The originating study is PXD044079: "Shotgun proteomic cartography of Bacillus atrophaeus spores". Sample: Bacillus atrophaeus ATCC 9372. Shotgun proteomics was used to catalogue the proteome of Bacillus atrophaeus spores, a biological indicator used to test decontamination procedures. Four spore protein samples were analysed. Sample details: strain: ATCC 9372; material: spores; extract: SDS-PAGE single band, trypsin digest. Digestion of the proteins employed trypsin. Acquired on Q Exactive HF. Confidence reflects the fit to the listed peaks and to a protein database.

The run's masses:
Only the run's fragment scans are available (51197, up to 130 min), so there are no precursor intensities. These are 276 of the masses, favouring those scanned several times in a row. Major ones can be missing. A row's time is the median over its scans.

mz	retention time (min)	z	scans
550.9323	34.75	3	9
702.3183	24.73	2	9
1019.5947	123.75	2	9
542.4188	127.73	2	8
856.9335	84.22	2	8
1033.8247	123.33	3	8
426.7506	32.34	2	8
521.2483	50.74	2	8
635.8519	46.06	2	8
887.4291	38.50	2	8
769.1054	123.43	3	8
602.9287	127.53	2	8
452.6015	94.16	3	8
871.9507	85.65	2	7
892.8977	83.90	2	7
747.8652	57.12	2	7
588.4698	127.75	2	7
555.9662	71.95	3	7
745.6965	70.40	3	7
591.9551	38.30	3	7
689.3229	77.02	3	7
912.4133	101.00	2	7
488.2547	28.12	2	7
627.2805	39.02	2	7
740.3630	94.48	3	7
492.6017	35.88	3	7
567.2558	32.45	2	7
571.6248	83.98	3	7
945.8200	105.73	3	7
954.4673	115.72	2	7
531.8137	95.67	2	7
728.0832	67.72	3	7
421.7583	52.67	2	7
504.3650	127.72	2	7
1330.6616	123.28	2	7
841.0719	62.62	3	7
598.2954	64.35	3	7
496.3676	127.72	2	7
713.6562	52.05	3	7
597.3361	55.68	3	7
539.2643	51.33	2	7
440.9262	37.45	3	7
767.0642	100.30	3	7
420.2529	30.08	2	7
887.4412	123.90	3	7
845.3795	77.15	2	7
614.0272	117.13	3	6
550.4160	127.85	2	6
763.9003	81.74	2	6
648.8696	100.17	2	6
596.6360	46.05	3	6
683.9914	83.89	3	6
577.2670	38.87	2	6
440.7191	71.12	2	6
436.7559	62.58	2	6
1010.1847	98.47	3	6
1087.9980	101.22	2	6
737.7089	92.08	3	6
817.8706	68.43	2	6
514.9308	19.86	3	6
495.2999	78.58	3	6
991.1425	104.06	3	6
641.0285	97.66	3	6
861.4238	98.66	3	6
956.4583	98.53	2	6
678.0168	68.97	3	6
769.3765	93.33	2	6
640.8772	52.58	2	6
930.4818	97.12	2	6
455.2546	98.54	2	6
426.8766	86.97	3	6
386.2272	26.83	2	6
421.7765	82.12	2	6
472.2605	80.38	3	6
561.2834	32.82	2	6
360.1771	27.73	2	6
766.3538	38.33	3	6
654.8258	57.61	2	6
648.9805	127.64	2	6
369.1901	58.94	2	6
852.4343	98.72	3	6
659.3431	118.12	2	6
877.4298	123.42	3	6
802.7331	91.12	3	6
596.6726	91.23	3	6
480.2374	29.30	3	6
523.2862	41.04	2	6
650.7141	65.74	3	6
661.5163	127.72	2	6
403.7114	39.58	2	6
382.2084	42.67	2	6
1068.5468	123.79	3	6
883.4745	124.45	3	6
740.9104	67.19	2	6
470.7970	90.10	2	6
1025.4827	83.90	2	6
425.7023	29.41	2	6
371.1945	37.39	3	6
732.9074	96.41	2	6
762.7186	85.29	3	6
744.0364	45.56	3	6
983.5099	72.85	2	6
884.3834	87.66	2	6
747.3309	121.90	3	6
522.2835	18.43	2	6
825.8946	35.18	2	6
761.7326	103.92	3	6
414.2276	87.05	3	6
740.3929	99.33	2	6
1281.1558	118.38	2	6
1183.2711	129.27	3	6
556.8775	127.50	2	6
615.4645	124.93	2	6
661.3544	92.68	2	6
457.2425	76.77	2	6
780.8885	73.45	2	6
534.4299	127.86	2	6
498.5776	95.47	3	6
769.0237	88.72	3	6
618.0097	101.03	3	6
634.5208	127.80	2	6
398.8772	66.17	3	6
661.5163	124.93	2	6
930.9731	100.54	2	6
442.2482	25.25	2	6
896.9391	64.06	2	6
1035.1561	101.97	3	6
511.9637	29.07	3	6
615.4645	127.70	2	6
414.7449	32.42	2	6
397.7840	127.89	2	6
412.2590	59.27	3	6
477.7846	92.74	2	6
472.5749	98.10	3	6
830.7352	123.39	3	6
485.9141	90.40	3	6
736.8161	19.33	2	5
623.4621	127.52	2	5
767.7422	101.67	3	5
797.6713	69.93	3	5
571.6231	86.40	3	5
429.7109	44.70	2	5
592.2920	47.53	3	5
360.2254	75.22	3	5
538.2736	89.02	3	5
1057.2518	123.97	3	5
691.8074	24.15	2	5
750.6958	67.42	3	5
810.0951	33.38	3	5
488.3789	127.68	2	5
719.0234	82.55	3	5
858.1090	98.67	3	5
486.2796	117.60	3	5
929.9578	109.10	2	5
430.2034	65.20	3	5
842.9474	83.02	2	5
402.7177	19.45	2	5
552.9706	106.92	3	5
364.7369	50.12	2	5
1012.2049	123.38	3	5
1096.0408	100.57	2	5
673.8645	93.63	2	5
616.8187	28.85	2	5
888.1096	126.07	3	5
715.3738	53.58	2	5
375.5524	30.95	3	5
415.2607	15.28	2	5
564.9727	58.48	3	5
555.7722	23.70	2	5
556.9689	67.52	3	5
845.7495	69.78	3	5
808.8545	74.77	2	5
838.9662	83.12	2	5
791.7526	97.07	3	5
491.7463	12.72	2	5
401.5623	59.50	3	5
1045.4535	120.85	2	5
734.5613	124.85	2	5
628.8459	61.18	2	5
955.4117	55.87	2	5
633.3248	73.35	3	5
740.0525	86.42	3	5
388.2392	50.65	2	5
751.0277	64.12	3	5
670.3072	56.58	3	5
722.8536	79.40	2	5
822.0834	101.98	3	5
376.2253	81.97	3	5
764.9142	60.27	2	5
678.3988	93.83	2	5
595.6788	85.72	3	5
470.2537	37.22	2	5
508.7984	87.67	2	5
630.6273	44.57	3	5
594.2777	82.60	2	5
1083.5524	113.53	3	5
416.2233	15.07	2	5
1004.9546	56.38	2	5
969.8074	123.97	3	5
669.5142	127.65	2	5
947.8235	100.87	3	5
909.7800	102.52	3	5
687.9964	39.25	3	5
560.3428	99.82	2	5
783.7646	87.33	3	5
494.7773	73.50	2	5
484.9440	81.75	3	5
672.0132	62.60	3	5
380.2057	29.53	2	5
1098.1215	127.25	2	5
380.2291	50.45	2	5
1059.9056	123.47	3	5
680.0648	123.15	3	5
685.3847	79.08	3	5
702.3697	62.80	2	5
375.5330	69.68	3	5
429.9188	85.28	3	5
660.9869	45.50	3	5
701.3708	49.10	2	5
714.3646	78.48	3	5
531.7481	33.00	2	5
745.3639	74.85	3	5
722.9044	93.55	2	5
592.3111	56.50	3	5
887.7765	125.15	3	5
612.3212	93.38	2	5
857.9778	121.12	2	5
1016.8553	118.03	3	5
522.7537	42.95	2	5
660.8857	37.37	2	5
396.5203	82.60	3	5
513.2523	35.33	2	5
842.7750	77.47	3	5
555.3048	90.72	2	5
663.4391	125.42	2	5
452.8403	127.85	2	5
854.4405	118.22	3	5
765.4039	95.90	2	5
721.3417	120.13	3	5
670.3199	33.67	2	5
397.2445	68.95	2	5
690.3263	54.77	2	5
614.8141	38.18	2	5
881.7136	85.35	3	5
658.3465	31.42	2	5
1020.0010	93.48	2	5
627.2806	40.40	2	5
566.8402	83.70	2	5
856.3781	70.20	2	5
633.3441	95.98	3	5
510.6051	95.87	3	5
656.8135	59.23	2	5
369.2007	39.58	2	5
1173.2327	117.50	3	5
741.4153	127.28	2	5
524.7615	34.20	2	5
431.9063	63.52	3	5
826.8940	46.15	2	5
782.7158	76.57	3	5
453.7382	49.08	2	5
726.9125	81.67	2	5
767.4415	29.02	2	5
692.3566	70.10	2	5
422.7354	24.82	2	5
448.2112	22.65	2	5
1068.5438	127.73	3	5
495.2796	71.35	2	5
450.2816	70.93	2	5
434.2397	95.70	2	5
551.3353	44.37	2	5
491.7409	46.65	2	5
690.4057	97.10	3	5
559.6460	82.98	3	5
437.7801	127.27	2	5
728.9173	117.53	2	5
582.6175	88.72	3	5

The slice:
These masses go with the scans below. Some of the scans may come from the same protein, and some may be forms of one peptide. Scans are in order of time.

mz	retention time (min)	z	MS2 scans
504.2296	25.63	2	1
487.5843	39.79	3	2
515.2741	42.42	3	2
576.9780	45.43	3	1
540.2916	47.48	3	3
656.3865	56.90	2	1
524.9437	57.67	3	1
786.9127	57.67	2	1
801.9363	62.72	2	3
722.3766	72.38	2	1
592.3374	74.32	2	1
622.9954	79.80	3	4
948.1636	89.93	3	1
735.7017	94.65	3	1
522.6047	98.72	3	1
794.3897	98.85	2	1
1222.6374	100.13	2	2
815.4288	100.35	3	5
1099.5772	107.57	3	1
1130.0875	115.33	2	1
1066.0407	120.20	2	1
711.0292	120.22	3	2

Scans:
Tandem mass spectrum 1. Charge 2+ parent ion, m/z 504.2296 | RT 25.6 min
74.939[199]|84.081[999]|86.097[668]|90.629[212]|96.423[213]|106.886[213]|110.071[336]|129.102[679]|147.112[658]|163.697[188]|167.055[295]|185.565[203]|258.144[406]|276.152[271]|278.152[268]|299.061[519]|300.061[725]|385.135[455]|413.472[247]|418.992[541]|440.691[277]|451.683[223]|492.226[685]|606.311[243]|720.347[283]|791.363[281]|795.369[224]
Proposed peptide: ESADLTDEK (0.99)
Ions assigned: imm K-NH3 (84.08), y(4) (492.23), y(1)-H2O (129.10), imm L/I (86.10), y(1) (147.11), b(4)-H2O (385.14), y(2)-H2O (258.14), y(6) (720.35), y(7) (791.36), y(2) (276.15)

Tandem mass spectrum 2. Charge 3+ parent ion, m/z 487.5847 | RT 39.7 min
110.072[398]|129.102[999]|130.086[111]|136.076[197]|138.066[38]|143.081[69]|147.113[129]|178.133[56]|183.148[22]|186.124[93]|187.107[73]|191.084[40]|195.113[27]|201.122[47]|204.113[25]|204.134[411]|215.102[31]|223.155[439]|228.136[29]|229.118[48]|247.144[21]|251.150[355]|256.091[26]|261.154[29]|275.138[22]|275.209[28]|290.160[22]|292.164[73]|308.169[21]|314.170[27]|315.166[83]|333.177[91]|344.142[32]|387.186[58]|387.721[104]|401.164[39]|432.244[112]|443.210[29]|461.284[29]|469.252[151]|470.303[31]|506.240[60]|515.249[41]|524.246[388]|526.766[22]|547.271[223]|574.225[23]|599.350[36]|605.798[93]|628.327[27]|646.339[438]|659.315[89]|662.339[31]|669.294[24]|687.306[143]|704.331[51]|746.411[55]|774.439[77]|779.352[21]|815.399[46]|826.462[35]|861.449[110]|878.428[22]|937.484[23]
Proposed peptide: HIGTDYKVDVEGK (0.99)
Ions assigned: y(1)-H2O (129.10), a(2) (223.16), y(6) (646.34), y(2) (204.13), imm H (110.07), b(5) (524.25), b(2) (251.15), y(5) (547.27), imm Y (136.08), y(8)++ (469.25), b(6) (687.31), y(1) (147.11), y(4) (432.24), y(1)-NH3 (130.09), y(7)++ (387.72), y(11)++ (605.80), y(2)-H2O (186.12), y(3) (333.18), a(6) (659.32), y(3)-H2O (315.17), y(7) (774.44), YK internal (292.16), y(2)-NH3 (187.11), b(5)-H2O (506.24), IGTD internal (387.19), VE internal (229.12), VE-CO internal (201.12), b(7) (815.40), b(9)++ (515.25), DVEG internal (401.16), DVE internal (344.14), y(12)++ (662.34), VD internal (215.10), VDVE internal (443.21), y(6)-H2O (628.33), VDV internal (314.17), b(6)-H2O (669.29), y(8) (937.48), y(9)++ (526.77), b(3)-H2O (290.16), b(3) (308.17)

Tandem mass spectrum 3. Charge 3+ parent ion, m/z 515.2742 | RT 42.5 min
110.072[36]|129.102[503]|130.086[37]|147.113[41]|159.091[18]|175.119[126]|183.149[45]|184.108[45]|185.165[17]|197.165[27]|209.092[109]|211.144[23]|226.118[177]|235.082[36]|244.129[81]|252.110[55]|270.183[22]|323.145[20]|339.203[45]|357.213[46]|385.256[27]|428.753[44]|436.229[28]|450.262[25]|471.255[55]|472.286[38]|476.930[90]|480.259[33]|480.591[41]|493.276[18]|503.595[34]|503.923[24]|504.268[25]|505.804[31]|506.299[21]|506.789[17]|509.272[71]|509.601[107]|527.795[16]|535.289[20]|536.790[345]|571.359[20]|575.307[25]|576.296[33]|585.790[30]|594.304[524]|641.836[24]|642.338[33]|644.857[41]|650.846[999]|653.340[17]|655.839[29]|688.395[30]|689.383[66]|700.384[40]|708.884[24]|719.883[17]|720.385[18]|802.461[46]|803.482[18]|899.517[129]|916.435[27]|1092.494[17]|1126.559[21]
Proposed peptide: DKLDSEREVSPLR (0.99)
Ions assigned: y(11)++ (650.85), y(10)++ (594.30), y(9)++ (536.79), b(2)-H2O (226.12), y(1) (175.12), parent-NH3+++ (509.60), y(12)+++ (476.93), b(2) (244.13), parent-H2O+++ (509.27), b(3) (357.21), PL-CO internal (183.15), b(3)-H2O (339.20), y(7)++ (428.75), y(4) (472.29), y(11)-NH3++ (642.34), y(10)-NH3++ (585.79), y(3) (385.26), y(11)-H2O++ (641.84), PL internal (211.14), y(5) (571.36), y(8)++ (493.28)

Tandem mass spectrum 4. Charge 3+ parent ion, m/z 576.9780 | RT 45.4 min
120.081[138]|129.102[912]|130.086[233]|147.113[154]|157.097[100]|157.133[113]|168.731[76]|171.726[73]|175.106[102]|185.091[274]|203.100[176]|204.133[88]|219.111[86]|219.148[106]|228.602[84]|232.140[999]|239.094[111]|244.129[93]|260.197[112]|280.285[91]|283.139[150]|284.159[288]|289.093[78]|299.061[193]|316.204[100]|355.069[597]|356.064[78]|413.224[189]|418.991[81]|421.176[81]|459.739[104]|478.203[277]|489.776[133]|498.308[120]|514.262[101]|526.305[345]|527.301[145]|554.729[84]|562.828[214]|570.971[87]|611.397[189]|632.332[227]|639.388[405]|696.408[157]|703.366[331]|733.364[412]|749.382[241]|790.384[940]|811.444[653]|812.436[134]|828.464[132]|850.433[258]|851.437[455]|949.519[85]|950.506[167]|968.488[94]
Proposed peptide: RQQLLGDKGGVVMDGR (0.99)
Ions assigned: y(2) (232.14), y(8) (790.38), GV-CO internal (129.10), b(7) (811.44), y(7) (733.36), b(5) (639.39), b(4) (526.31), y(4) (478.20), b(14)++ (749.38), b(3) (413.22), a(5) (611.40), b(6) (696.41), b(10)++ (527.30), b(9)-H2O++ (489.78), a(4) (498.31), y(9)++ (459.74), GV internal (157.10), DK internal (244.13), parent-H2O+++ (570.97)

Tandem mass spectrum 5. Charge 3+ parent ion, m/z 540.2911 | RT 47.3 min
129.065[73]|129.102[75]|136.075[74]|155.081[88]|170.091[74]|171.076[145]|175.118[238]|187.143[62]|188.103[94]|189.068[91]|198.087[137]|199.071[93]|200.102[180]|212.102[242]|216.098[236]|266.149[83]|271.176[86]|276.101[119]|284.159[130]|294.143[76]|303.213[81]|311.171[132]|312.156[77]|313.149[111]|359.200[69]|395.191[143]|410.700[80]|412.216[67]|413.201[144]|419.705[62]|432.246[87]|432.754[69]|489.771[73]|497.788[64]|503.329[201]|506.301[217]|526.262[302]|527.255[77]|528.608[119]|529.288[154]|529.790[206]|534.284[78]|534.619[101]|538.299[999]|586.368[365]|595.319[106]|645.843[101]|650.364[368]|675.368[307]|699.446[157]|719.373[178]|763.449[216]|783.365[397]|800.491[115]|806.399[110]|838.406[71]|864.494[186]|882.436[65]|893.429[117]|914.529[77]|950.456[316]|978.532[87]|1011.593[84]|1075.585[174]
Proposed peptide: QSITNPNTIM[+15.9949]SIKR (0.99)
Ions assigned: y(9)++ (538.30), y(5) (650.36), y(5)-CH4SO (586.37), b(5)-H2O (526.26), NP internal (212.10), y(1) (175.12), b(2) (216.10), y(9)-CH4SO++ (506.30), y(6) (763.45), y(9)-NH3++ (529.79), y(4) (503.33), y(7) (864.49), y(9) (1075.59), y(6)-CH4SO (699.45), y(9)-H2O++ (529.29), b(4)-NH3 (413.20), b(2)-H2O (198.09), b(3)-H2O (311.17), y(7)-CH4SO (800.49), TNP internal (313.15), y(10)++ (595.32), parent-NH3+++ (534.62), y(11)++ (645.84), a(2) (188.10), b(2)-NH3 (199.07), y(8) (978.53), y(9)-CH4SO (1011.59), y(2) (303.21), parent-H2O+++ (534.28), b(3)-NH3 (312.16), y(8)++ (489.77), b(8)-H2O (838.41), y(7)++ (432.75), b(4)-H2O (412.22)
Probable co-eluting peptide: MGSMGSVVGEK/2 at m/z 541.25, with b(2) (189.07), b(3) (276.10), y(4) (432.25), y(7) (675.37), y(8) (806.40), y(10) (950.46)

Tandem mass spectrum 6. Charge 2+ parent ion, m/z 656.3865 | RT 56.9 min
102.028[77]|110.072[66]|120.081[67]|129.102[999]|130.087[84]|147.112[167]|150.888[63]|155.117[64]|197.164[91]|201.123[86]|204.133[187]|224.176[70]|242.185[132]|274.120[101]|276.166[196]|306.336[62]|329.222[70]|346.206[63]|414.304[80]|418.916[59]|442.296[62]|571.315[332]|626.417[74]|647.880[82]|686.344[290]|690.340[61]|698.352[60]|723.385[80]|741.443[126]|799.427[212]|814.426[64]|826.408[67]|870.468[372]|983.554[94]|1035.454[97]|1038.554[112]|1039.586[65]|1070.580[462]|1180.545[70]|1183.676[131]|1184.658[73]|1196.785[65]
Proposed peptide: KLSIAIDGPAAAGK (0.99)
Ions assigned: y(1)-H2O (129.10), y(12) (1070.58), y(10) (870.47), y(7) (571.32), y(8) (686.34), y(9) (799.43), y(2) (204.13), y(1) (147.11), b(2) (242.19), y(13) (1183.68), b(7) (741.44), y(11) (983.55), LS internal (201.12), y(1)-NH3 (130.09), parent-NH3++ (647.88), a(4) (414.30), b(6) (626.42), b(2)-H2O (224.18), b(3) (329.22), y(4) (346.21), b(4) (442.30)

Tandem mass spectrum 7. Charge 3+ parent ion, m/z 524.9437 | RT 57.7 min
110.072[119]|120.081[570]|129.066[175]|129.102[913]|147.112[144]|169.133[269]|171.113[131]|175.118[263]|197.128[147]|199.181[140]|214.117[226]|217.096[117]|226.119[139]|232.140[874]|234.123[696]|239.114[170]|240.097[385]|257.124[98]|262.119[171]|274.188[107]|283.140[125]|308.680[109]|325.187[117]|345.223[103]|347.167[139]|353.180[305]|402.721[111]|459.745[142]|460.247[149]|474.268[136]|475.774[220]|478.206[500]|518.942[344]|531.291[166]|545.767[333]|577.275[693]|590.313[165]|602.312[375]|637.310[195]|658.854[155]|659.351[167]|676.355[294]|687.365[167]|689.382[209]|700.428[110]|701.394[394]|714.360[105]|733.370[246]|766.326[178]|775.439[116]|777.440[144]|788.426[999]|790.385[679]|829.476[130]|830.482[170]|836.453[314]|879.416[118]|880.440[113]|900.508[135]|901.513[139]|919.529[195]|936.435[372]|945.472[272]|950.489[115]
Compared with scan 4, the neutral mass is about 156.10 Da lighter. Recurring here: that scan's y(2), y(4), y(7), y(8) and y(9)++. Shifted by that mass: scan 4's b(3) to 257.12 (b(2) here).
Proposed peptide: QQLLGDKGGVVMDGR (0.99)
Ions assigned: y(2) (232.14), y(5) (577.28), y(8) (790.39), y(4) (478.21), b(2)-NH3 (240.10), y(12)++ (602.31), parent-H2O+++ (518.94), y(11)++ (545.77), b(3)-NH3 (353.18), y(1) (175.12), y(7) (733.37), b(2)-H2O (239.11), y(13)++ isotope (659.35), y(13)++ (658.85), y(9)++ isotope (460.25), y(9)++ (459.75), y(3) (347.17), b(9)-NH3 (880.44), y(14)-NH3++ (714.36), b(2) (257.12)
Probable co-eluting peptide: VNFVQDTVK/2 at m/z 525.29, with y(1) (147.11), b(2) (214.12), y(5) (590.31), y(6) (689.38), y(7) (836.45), y(8) (950.49)

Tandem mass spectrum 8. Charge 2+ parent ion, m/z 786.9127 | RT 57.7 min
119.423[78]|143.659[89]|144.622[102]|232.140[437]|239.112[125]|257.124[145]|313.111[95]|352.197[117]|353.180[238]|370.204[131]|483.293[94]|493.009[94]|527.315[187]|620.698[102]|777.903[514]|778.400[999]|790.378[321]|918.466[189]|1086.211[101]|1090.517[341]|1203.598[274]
The same neutral mass as scan 7, at another charge and at about the same time. The peaks in common include that scan's b(2), y(2) and y(8).
Proposed peptide: QQLLGDKGGVVMDGR (0.90)
Ions assigned: parent-NH3++ (778.40), parent-H2O++ (777.90), y(2) (232.14), y(11) (1090.52), y(8) (790.38), y(12) (1203.60), b(3)-NH3 (353.18), y(9) (918.47), b(2) (257.12), b(3) (370.20), b(2)-H2O (239.11), b(3)-H2O (352.20), b(4) (483.29)

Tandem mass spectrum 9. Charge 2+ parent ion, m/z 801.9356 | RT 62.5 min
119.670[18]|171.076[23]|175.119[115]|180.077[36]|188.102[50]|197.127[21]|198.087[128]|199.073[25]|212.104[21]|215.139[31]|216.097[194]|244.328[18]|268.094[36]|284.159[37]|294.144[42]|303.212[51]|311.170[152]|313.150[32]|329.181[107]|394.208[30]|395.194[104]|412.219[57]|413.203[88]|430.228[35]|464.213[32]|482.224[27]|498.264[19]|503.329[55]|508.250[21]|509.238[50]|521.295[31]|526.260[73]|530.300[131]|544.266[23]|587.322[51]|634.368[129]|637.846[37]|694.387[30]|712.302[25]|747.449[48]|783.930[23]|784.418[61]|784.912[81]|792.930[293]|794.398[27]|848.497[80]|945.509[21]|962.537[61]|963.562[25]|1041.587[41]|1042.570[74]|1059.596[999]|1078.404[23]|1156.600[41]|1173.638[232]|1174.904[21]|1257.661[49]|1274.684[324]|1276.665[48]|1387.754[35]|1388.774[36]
Compared with scan 5, this peptide measures about 15.99 Da lighter. Recurring here: scan 5's b(2), y(1), y(2) and y(4). Shifted by that mass: scan 5's y(5) to 634.37, y(6) to 747.45, y(7) to 848.50, y(8) to 962.54, y(9) to 1059.60.
Proposed peptide: QSITNPNTIMSIKR (0.99)
Ions assigned: y(9) (1059.60), y(11) (1274.68), parent-H2O++ (792.93), y(10) (1173.64), b(2) (216.10), b(3)-H2O (311.17), y(9)++ (530.30), y(5) (634.37), b(2)-H2O (198.09), y(1) (175.12), b(3) (329.18), b(4)-NH3 (413.20), y(7) (848.50), y(9)-NH3 (1042.57), b(5)-H2O (526.26), y(8) (962.54), b(4)-H2O (412.22), y(4) (503.33), y(10)++ (587.32), y(2) (303.21), a(2) (188.10), y(11)-NH3 (1257.66), y(6) (747.45), y(9)-H2O (1041.59), y(10)-NH3 (1156.60), y(11)++ (637.85), b(4) (430.23), TNP internal (313.15), y(9)-H2O++ (521.30), IT internal (215.14), y(12)++ (694.39), b(2)-NH3 (199.07), b(5) (544.27), IT-H2O internal (197.13), y(8)-NH3 (945.51), NP internal (212.10)

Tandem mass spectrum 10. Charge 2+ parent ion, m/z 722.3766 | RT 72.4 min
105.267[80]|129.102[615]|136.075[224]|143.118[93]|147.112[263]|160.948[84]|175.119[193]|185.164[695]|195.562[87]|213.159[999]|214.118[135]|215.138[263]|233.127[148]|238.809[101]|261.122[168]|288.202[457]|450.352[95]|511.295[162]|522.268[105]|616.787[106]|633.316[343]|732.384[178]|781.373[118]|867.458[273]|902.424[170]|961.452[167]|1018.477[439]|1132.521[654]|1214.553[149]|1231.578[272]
Proposed peptide: VLVNGNDVTEDIR (0.99)
Ions assigned: b(2) (213.16), a(2) (185.16), y(10) (1132.52), y(2) (288.20), y(9) (1018.48), y(5) (633.32), y(11) (1231.58), y(1) (175.12), y(6) (732.38), y(8) (961.45), y(11)-NH3 (1214.55), VN internal (214.12)

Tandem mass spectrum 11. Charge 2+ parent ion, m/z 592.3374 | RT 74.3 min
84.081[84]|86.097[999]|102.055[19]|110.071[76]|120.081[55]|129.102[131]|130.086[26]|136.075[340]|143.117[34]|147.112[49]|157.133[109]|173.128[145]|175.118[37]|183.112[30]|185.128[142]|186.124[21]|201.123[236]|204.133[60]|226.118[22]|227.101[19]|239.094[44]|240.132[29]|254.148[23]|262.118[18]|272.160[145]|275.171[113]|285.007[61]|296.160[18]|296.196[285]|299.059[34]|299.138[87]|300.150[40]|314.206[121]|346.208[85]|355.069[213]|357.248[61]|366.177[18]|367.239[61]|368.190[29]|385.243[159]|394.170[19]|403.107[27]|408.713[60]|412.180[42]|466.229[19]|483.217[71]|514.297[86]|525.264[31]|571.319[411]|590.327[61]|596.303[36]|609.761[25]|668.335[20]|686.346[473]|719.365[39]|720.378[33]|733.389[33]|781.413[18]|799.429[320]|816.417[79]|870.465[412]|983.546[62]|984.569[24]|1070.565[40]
Against scan 6, the neutral mass is about 128.10 Da lighter. Shared peaks include that scan's y(1), y(2), y(4), y(7), y(8), y(9), y(10) and y(11). Moved by the same mass: scan 6's b(3) to 201.12 (b(2) here), b(4) to 314.21 (b(3) here).
Proposed peptide: LSIAIDGPAAAGK (0.99)
Ions assigned: imm L/I (86.10), y(8) (686.35), y(10) (870.47), y(7) (571.32), y(9) (799.43), b(3)-H2O (296.20), b(2) (201.12), b(4) (385.24), SIA internal (272.16), a(2) (173.13), IA internal (185.13), y(1)-H2O (129.10), b(3) (314.21), y(3) (275.17), IA-CO internal (157.13), y(6) (514.30), y(4) (346.21), imm K-NH3 (84.08), y(11) (983.55), a(4) (357.25), y(2) (204.13), y(1) (147.11), b(2)-H2O (183.11), PAA internal (240.13), PAAAG internal (368.19), y(1)-NH3 (130.09), SIA-H2O internal (254.15), GPA internal (226.12), y(2)-H2O (186.12), y(8)-H2O (668.34), y(9)-H2O (781.41)

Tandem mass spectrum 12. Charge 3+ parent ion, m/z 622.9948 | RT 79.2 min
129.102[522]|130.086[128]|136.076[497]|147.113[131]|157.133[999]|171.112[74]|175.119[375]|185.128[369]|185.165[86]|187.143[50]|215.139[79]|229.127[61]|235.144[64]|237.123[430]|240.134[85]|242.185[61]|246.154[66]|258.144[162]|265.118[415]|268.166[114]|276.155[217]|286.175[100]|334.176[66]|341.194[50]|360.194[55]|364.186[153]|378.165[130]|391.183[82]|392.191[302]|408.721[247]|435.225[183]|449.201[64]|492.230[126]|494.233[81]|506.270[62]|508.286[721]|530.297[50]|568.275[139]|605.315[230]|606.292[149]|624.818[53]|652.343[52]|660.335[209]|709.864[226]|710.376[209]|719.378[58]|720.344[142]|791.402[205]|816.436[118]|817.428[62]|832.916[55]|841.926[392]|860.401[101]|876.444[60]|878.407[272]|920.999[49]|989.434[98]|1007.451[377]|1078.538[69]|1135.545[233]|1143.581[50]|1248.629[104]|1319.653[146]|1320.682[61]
Against scan 1, the neutral mass is about 859.52 Da heavier. Recurring here: that scan's y(1), y(2), y(4) and y(6).
Proposed peptide: AITYVALKESADLTDEK (0.99)
Ions assigned: a(2) (157.13), y(1)-H2O (129.10), imm Y (136.08), TY-CO internal (237.12), TY internal (265.12), y(15)++ (841.93), y(9) (1007.45), b(2) (185.13), y(8) (878.41), y(10) (1135.55), y(5) (605.32), y(13)++ (709.86), y(2) (276.16), y(12)++ (660.34), y(14)++ (791.40), TYVA internal (435.23), y(2)-H2O (258.14), TYV internal (364.19), y(6) (720.34), y(10)++ (568.28), y(1) (147.11), y(1)-NH3 (130.09), y(4) (492.23), b(3)-H2O (268.17), y(11) (1248.63), y(8)-H2O (860.40), b(3) (286.18), y(9)-H2O (989.43), y(3) (391.18), IT internal (215.14), VA internal (171.11), YVA internal (334.18), LK internal (242.19), y(15)-H2O++ (832.92), y(11)++ (624.82), IT-CO internal (187.14), b(5)-H2O (530.30)

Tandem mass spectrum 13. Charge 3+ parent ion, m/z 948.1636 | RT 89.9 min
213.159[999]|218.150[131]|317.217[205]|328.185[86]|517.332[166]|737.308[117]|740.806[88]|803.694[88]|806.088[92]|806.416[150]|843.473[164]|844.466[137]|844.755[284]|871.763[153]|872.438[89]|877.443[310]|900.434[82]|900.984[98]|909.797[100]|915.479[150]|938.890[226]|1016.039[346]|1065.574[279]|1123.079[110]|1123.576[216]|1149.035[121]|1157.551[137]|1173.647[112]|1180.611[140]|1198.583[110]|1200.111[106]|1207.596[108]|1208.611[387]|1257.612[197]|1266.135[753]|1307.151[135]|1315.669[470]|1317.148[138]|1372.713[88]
Proposed peptide: VLVN[+0.9840]GNDVTEDIRKDEVSNQVSIVAK (0.85); another sequence or form (0.15)
Ions assigned: b(2) (213.16), y(23)++ (1266.14), y(24)++ (1315.67), y(22)++ (1208.61), y(18)++ (1016.04), y(24)+++ (877.44), y(19)++ (1065.57), y(20)++ isotope (1123.58), y(3) (317.22), y(23)-NH3++ (1257.61), y(5) (517.33), y(15)++ (843.47), b(11) (1157.55), y(24)-NH3++ (1307.15), y(2) (218.15), y(11) (1173.65), y(20)++ (1123.08), b(22)-NH3++ (1198.58), y(22)-NH3++ (1200.11), y(16)++ (900.98), LVN[+0.9840] internal (328.19)

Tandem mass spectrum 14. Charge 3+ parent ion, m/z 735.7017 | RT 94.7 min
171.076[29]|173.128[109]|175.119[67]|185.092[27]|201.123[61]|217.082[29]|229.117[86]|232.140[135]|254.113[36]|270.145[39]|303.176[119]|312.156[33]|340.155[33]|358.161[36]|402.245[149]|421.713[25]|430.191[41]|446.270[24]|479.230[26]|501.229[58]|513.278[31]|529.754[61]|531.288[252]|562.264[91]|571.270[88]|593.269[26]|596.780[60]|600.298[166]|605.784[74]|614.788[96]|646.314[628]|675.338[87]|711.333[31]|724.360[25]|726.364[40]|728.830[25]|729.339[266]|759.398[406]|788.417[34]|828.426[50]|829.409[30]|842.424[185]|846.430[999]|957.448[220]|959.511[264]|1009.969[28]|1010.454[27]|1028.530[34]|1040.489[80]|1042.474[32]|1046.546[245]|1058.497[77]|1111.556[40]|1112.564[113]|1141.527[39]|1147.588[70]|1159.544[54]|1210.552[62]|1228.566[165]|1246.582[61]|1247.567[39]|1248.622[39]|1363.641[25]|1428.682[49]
Proposed peptide: KADDAVEIDTTSLSIDEVAGR (0.99)
Ions assigned: y(8) (846.43), y(6) (646.31), y(7) (759.40), b(7) (729.34), y(9) (959.51), y(5) (531.29), y(10) (1046.55), b(9) (957.45), b(8) (842.42), b(6) (600.30), b(12)-H2O (1228.57), y(4) (402.25), y(2) (232.14), y(3) (303.18), SL-CO internal (173.13), b(12)-H2O++ (614.79), b(11)-H2O++ (571.27), VE internal (229.12), b(10)-H2O (1040.49), b(10) (1058.50), y(11) (1147.59), y(1) (175.12), b(10)++ (529.75), SL internal (201.12), b(12) (1246.58), b(5) (501.23), b(11) (1159.54), y(8)-H2O (828.43), b(14)-H2O (1428.68), b(4) (430.19), b(11)-H2O (1141.53), EID internal (358.16), y(10)-H2O (1028.53), b(7)-H2O (711.33), y(5)-H2O (513.28), y(8)-NH3 (829.41), DT internal (217.08), b(9)++ (479.23), b(8)++ (421.71)

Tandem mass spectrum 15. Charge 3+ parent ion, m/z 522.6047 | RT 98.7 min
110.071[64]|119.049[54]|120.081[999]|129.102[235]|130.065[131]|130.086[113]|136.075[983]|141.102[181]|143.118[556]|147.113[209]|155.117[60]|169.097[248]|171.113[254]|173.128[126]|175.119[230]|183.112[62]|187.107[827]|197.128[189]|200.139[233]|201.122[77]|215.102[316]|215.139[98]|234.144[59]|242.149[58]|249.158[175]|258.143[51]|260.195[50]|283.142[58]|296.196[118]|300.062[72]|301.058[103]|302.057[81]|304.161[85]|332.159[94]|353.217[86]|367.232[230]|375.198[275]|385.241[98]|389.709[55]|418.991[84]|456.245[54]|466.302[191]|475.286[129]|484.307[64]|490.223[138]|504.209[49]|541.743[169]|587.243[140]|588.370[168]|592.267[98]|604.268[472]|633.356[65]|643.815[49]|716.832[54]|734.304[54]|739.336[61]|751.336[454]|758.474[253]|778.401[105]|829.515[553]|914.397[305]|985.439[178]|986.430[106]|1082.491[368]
Proposed peptide: AVITVPAYFNDAER (0.99)
Ions assigned: imm F (120.08), imm Y (136.08), a(2) (143.12), y(5) (604.27), y(6) (751.34), y(9) (1082.49), y(7) (914.40), y(3) (375.20), b(2) (171.11), PA internal (169.10), b(4)-H2O (367.23), y(1) (175.12), b(5)-H2O (466.30), VP internal (197.13), PA-CO internal (141.10), y(8) (985.44), y(9)++ (541.74), y(5)-NH3 (587.24), y(4) (490.22), TV-CO internal (173.13), b(4) (385.24), IT internal (215.14), PAY internal (332.16), y(2) (304.16), TV internal (201.12), b(5) (484.31), TV-H2O internal (183.11), y(6)-NH3 (734.30)

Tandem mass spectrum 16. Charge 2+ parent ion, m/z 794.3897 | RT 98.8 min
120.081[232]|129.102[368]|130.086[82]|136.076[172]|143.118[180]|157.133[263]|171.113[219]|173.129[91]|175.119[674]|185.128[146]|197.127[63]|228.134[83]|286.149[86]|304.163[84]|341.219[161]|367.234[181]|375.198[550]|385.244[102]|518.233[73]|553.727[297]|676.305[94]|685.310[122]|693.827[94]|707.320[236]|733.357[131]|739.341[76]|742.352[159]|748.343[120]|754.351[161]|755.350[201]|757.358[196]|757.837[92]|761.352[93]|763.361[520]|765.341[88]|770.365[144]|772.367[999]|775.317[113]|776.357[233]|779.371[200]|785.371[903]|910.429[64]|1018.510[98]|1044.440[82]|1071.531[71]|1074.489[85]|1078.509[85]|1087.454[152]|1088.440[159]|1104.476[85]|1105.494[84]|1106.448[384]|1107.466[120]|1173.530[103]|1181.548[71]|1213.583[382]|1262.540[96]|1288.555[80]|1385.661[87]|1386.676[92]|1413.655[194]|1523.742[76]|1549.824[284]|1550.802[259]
Proposed peptide: AVITVPAYFNDAER plus a sodium ion in place of a proton (+21.982 Da), site not determined (0.40); another sequence or form (0.60)
Ions assigned: y(1) (175.12), y(3) (375.20), b(11) (1213.58), imm F (120.08), b(2) (171.11), b(13) (1413.66), b(4)-H2O (367.23), a(2) (143.12), imm Y (136.08), b(4) (385.24), a(13) isotope (1386.68), a(13) (1385.66), y(2)-H2O (286.15), y(9) (1104.48), y(2) (304.16)

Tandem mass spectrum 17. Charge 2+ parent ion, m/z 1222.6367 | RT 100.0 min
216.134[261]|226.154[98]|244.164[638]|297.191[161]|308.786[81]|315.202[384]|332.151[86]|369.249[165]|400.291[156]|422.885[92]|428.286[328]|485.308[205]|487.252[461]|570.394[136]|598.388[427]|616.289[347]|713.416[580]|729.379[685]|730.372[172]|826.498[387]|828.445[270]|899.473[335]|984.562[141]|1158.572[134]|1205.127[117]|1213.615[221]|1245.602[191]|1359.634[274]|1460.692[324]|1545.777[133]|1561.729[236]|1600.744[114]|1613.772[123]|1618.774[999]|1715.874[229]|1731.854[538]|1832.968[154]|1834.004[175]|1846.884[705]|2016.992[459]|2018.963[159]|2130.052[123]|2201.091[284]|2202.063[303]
Proposed peptide: SKVIGIDLGTTNSC[+57.0215]VAVLEGGEPK (0.99)
Ions assigned: y(16) (1618.77), y(18) (1846.88), y(7) (729.38), y(2) (244.16), b(7) (713.42), y(17) (1731.85), y(5) (487.25), y(20) (2016.99), b(6) (598.39), b(8) (826.50), b(3) (315.20), y(6) (616.29), y(9) (899.47), b(4) (428.29), y(14) (1460.69), b(22) (2201.09), y(13) (1359.63), y(8) (828.45), b(2) (216.13), y(15) (1561.73), b(17) (1715.87), parent-H2O++ (1213.62), b(5) (485.31), y(12) (1245.60), b(3)-H2O (297.19), a(4) (400.29), b(10) (984.56), a(6) (570.39), y(11) (1158.57), b(15) (1545.78), y(21) (2130.05), y(16)-H2O (1600.74), y(2)-H2O (226.15)

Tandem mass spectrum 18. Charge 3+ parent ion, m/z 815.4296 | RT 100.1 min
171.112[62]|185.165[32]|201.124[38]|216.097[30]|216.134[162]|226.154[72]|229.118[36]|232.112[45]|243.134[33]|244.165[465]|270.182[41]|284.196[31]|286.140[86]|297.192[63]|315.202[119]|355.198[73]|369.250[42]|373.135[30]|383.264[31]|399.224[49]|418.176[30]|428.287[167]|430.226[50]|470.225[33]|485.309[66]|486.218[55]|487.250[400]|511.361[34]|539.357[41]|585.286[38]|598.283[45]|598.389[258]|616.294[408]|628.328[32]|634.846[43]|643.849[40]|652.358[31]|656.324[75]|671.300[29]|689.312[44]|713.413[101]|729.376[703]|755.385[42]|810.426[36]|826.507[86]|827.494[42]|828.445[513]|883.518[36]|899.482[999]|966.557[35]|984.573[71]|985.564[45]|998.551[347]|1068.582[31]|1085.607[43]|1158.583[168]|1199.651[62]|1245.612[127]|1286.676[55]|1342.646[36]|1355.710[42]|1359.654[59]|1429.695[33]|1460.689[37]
The same neutral mass as scan 17, at another charge and at about the same time. Recurring here: scan 17's y(6), y(7), y(8), y(9), y(11), y(12), y(13) and y(14).
Proposed peptide: SKVIGIDLGTTNSC[+57.0215]VAVLEGGEPK (0.99)
Ions assigned: y(9) (899.48), y(7) (729.38), y(8) (828.45), y(2) (244.17), y(6) (616.29), y(5) (487.25), y(10) (998.55), b(6) (598.39), y(11) (1158.58), b(4) (428.29), b(2) (216.13), y(12) (1245.61), b(3) (315.20), b(7) (713.41), GID internal (286.14), b(8) (826.51), y(3)-H2O (355.20), y(2)-H2O (226.15), b(10) (984.57), b(5) (485.31), b(3)-H2O (297.19), b(12) (1199.65), IG internal (171.11), y(13) (1359.65), b(13) (1286.68), y(4) (430.23), IGID internal (399.22), y(6)-H2O (598.28), b(11) (1085.61), b(13)-H2O++ (634.85), VIG internal (270.18), b(13)++ (643.85), ID-CO internal (201.12), y(14) (1460.69), y(8)-H2O (810.43), ID internal (229.12), y(13)-NH3 (1342.65), b(9) (883.52), b(10)-H2O (966.56), y(5)-NH3 (470.23), b(14)-NH3 (1429.70), LE internal (243.13), VIGI internal (383.26), b(11)-NH3 (1068.58), IGI internal (284.20), TN internal (216.10), EGGE internal (373.14), SC[+57.0215]VA internal (418.18)

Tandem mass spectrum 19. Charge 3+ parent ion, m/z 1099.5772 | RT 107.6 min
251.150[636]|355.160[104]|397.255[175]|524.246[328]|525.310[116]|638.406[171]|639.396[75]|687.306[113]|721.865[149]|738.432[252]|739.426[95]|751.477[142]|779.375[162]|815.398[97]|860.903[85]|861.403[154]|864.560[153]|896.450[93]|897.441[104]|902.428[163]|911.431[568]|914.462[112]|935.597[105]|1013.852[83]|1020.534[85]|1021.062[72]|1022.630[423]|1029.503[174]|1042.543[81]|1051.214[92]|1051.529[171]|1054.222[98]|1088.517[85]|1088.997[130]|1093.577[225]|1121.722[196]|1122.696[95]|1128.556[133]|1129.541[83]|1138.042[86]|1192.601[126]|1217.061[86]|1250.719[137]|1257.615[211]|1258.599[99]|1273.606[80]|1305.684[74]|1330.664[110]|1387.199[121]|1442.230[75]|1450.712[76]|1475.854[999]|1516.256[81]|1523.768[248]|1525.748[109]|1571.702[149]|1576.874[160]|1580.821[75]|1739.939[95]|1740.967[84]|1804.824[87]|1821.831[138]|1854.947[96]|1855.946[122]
Relative to scan 2, the neutral mass is about 1835.98 Da heavier. Shared peaks include that scan's b(2), b(5), b(6) and b(7). Shifted by that mass, divided by the ion's charge: scan 2's y(7)++ to 1305.68 (y(23)++ here), y(11)++ to 1523.77 (y(27)++ here).
Proposed peptide: HIGTDYKVDVEGKDYTPQEVSAIILQHLK (0.99)
Ions assigned: y(13) (1475.85), b(2) (251.15), b(16)++ (911.43), y(9) (1022.63), b(5) (524.25), y(13)++ (738.43), y(27)++ (1523.77), parent-H2O+++ (1093.58), b(11) (1257.62), y(10) (1121.72), y(3) (397.26), b(9) (1029.50), y(5) (638.41), b(16)-H2O++ (902.43), b(14)++ (779.38), y(14) (1576.87), b(15)++ isotope (861.40), y(7) (864.56), b(13)++ (721.87), y(6) (751.48), b(16) (1821.83), y(11) (1250.72), b(10) (1128.56), y(16) isotope (1855.95), y(4) (525.31), b(6) (687.31), b(8) (914.46), y(8) (935.60), PQE internal (355.16), b(8)-NH3 (897.44), b(7) (815.40), y(16) (1854.95), y(15) (1739.94), b(8)-H2O (896.45), b(16)-NH3 (1804.82), b(22)++ (1217.06), b(20)++ (1138.04), b(19)++ (1088.52), y(18)++ (1020.53), b(15)++ (860.90), b(20)-NH3++ (1129.54), b(23)++ (1273.61), b(26)++ (1450.71), b(26)-NH3++ (1442.23), y(23)++ (1305.68)

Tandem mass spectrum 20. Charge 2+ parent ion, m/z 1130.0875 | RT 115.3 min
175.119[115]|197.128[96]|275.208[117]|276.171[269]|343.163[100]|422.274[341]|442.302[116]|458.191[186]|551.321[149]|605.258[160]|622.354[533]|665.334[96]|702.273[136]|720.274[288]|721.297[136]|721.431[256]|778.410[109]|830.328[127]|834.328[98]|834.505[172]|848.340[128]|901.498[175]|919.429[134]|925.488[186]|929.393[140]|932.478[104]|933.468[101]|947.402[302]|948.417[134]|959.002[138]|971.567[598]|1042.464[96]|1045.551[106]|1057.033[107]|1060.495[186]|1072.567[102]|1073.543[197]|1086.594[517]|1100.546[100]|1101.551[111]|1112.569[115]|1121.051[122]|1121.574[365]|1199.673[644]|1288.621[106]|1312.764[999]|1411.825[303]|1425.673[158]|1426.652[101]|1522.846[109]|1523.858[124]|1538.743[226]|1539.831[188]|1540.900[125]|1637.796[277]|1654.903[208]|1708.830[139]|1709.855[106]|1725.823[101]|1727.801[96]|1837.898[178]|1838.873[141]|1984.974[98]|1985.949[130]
Proposed peptide: LGGDDFDQVIIDHLVAEFKK (0.99)
Ions assigned: y(11) (1312.76), y(10) (1199.67), y(8) (971.57), y(5) (622.35), y(9) (1086.59), parent-NH3++ (1121.57), y(3) (422.27), y(12) (1411.83), b(9) (947.40), b(7) (720.27), b(15) (1637.80), FK internal (276.17), y(6) (721.43), b(14) (1538.74), y(14) (1654.90), y(19)++ (1073.54), b(10) (1060.50), b(5) (458.19), b(17) (1837.90), y(15)++ (901.50), y(7) (834.51), b(6) (605.26), b(13) (1425.67), y(4) (551.32), b(9)-H2O (929.39), b(16) (1708.83), y(16)++ (959.00), b(7)-H2O (702.27), b(8) (848.34), b(8)-H2O (830.33), y(13)-NH3 isotope (1523.86), y(2) (275.21), y(13)-NH3 (1522.85), b(19)++ (1057.03), b(12) (1288.62), b(4) (343.16), b(18) (1984.97), b(10)-H2O (1042.46)

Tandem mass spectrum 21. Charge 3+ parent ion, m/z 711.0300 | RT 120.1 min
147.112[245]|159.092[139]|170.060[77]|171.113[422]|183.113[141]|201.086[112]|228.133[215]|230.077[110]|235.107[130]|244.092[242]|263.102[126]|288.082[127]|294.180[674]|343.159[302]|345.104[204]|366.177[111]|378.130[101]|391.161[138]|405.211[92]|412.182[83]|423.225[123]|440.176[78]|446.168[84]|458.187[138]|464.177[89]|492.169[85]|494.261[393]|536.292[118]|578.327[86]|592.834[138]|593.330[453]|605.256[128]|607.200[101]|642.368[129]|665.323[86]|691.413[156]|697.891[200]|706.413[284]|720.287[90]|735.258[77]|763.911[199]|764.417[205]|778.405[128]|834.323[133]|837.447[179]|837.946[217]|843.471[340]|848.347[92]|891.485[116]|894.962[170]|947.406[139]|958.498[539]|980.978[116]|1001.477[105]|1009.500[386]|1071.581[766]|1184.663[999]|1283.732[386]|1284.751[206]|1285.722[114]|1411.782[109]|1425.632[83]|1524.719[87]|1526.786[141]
Compared with scan 20, the neutral mass is about 128.09 Da lighter. The peaks in common include that scan's b(4), b(5), b(6), b(7), b(8) and b(9). Moved by the same mass: scan 20's y(2) to 147.11 (y(1) here), y(3) to 294.18 (y(2) here), y(4) to 423.23 (y(3) here), y(5) to 494.26 (y(4) here), y(6) to 593.33 (y(5) here).
Proposed peptide: LGGDDFDQVIIDHLVAEFK (0.99)
Ions assigned: y(10) (1184.66), y(9) (1071.58), y(2) (294.18), y(8) (958.50), y(5) (593.33), b(2) (171.11), y(4) (494.26), y(11) (1283.73), y(18)++ (1009.50), y(7) (843.47), b(4) (343.16), y(6) (706.41), y(1) (147.11), DQ internal (244.09), y(14)++ isotope (837.95), b(3) (228.13), y(13)++ isotope (764.42), GGDD internal (345.10), y(12)-NH3++ (697.89), y(13)++ (763.91), y(14)++ (837.45), y(15)++ (894.96), b(9) (947.41), b(5) (458.19), y(10)++ (592.83), FDQ internal (391.16), DF-CO internal (235.11), y(11)++ (642.37), b(6) (605.26), GDD internal (288.08), DF internal (263.10), y(3) (423.23), y(9)++ (536.29), y(17)++ (980.98), AE internal (201.09), IDH internal (366.18), GGD internal (230.08), y(12) (1411.78), DDF internal (378.13), y(3)-H2O (405.21), b(8) (848.35), b(7) (720.29), b(5)-H2O (440.18)

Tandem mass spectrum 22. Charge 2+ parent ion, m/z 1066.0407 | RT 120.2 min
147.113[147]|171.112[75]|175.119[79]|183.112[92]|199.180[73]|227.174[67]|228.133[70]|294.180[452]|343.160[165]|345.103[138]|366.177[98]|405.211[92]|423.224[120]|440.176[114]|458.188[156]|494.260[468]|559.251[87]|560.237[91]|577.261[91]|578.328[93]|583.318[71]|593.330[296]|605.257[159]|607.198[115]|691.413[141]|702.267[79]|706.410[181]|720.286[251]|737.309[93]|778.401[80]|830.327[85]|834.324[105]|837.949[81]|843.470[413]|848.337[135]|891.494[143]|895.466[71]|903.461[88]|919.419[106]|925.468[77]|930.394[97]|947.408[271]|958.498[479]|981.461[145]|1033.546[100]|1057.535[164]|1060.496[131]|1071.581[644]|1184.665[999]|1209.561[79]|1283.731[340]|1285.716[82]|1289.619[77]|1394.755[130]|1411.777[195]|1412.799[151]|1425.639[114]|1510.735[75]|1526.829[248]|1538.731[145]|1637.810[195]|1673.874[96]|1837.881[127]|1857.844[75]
Same neutral mass as scan 21, at another charge and at about the same time. Recurring here: that scan's y(5), y(6), y(7), y(8), y(9), y(10), y(11) and y(12).
Proposed peptide: LGGDDFDQVIIDHLVAEFK (0.99)
Ions assigned: y(10) (1184.67), y(9) (1071.58), y(8) (958.50), y(4) (494.26), y(2) (294.18), y(7) (843.47), y(11) (1283.73), y(5) (593.33), b(9) (947.41), b(7) (720.29), y(13) (1526.83), y(12) (1411.78), b(15) (1637.81), y(6) (706.41), b(4) (343.16), parent-NH3++ (1057.54), b(6) (605.26), b(5) (458.19), y(1) (147.11), b(14) (1538.73), GGDD internal (345.10), b(8) (848.34), b(10) (1060.50), y(12)-NH3 (1394.76), b(17) (1837.88), y(3) (423.22), b(5)-H2O (440.18), a(9) (919.42), IDH internal (366.18), b(9)-NH3 (930.39), y(14) (1673.87), y(3)-H2O (405.21), a(6) (577.26), b(8)-H2O (830.33), b(7)-H2O (702.27), b(2) (171.11), II-CO internal (199.18), b(3) (228.13), II internal (227.17)

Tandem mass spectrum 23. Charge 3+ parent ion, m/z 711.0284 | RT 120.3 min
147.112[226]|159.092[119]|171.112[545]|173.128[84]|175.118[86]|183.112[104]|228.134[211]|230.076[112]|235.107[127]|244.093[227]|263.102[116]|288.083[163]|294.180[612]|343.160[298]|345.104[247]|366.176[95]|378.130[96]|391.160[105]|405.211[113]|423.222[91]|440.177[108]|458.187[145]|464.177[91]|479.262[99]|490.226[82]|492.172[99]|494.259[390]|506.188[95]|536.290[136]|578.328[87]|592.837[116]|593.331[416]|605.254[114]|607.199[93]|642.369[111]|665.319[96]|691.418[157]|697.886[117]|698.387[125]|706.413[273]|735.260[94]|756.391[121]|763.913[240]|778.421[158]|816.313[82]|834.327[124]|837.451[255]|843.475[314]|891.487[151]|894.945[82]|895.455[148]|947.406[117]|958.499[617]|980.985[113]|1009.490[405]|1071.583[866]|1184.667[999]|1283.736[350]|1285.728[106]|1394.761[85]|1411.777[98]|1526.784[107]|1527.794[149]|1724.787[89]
Same neutral mass as scan 22, in a different charge state and at about the same time. Shared peaks include scan 22's y(5), y(6), y(7), y(8), y(9), y(10), y(11) and y(12).
Proposed peptide: LGGDDFDQVIIDHLVAEFK (0.99)
Ions assigned: y(10) (1184.67), y(9) (1071.58), y(8) (958.50), y(2) (294.18), b(2) (171.11), y(5) (593.33), y(18)++ (1009.49), y(4) (494.26), y(11) (1283.74), y(7) (843.48), b(4) (343.16), y(6) (706.41), y(14)++ (837.45), GGDD internal (345.10), y(13)++ (763.91), DQ internal (244.09), y(1) (147.11), b(3) (228.13), GDD internal (288.08), b(5) (458.19), y(9)++ (536.29), DF-CO internal (235.11), y(12)-NH3++ isotope (698.39), b(9) (947.41), y(12)-NH3++ (697.89), DF internal (263.10), y(10)++ (592.84), b(6) (605.25), y(17)++ (980.99), y(3)-H2O (405.21), GGD internal (230.08), y(11)++ (642.37), b(5)-H2O (440.18), FDQ internal (391.16), IIDH internal (479.26), y(12) (1411.78), DDF internal (378.13), IDH internal (366.18), DFDQ internal (506.19), y(3) (423.22), y(12)-NH3 (1394.76), FDQV internal (490.23)

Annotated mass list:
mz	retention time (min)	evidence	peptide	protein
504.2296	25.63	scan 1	ESADLTDEK	cmk
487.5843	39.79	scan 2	HIGTDYKVDVEGK	dnaK
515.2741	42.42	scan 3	DKLDSEREVSPLR	cmk
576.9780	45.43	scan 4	RQQLLGDKGGVVMDGR	cmk
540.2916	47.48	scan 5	QSITNPNTIM[+15.9949]SIKR	dnaK
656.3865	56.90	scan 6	KLSIAIDGPAAAGK	cmk
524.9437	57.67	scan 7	QQLLGDKGGVVMDGR	cmk
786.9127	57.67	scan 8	QQLLGDKGGVVMDGR	cmk
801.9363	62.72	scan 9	QSITNPNTIMSIKR	dnaK
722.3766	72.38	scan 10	VLVNGNDVTEDIR	cmk
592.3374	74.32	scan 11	LSIAIDGPAAAGK	cmk
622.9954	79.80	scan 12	AITYVALKESADLTDEK	cmk
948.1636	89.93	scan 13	VLVN[+0.9840]GNDVTEDIRKDEVSNQVSIVAK	cmk
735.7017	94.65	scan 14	KADDAVEIDTTSLSIDEVAGR	cmk
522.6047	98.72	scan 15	AVITVPAYFNDAER	dnaK
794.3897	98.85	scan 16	AVITVPAYFNDAER with a sodium ion in place of a proton (+21.982 Da) (unlocalised) (only a guess)	dnaK, if the peptide is right
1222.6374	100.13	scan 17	SKVIGIDLGTTNSC[+57.0215]VAVLEGGEPK	dnaK
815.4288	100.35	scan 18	SKVIGIDLGTTNSC[+57.0215]VAVLEGGEPK	dnaK
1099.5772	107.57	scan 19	HIGTDYKVDVEGKDYTPQEVSAIILQHLK	dnaK
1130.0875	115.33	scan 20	LGGDDFDQVIIDHLVAEFKK	dnaK
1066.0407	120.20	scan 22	LGGDDFDQVIIDHLVAEFK	dnaK
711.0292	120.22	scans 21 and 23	LGGDDFDQVIIDHLVAEFK	dnaK

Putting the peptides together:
- Scans 1, 3, 4, 6, 7, 8, 10, 11, 12, 13 and 14: 10 peptides of Cytidylate kinase (cmk, A0ABM5LY80). These scans cover residues 4-17, 41-57, 79-104, 115-130 and 181-214 of its 228 residues.
- Scans 2, 5, 9, 15, 17, 18, 19, 20, 21, 22 and 23: 7 peptides of Chaperone protein DnaK (dnaK, A0ABN3ZBE7). These scans cover residues 2-25, 56-98, 112-125 and 197-216 of its 613 residues. Scan 16 may belong here too.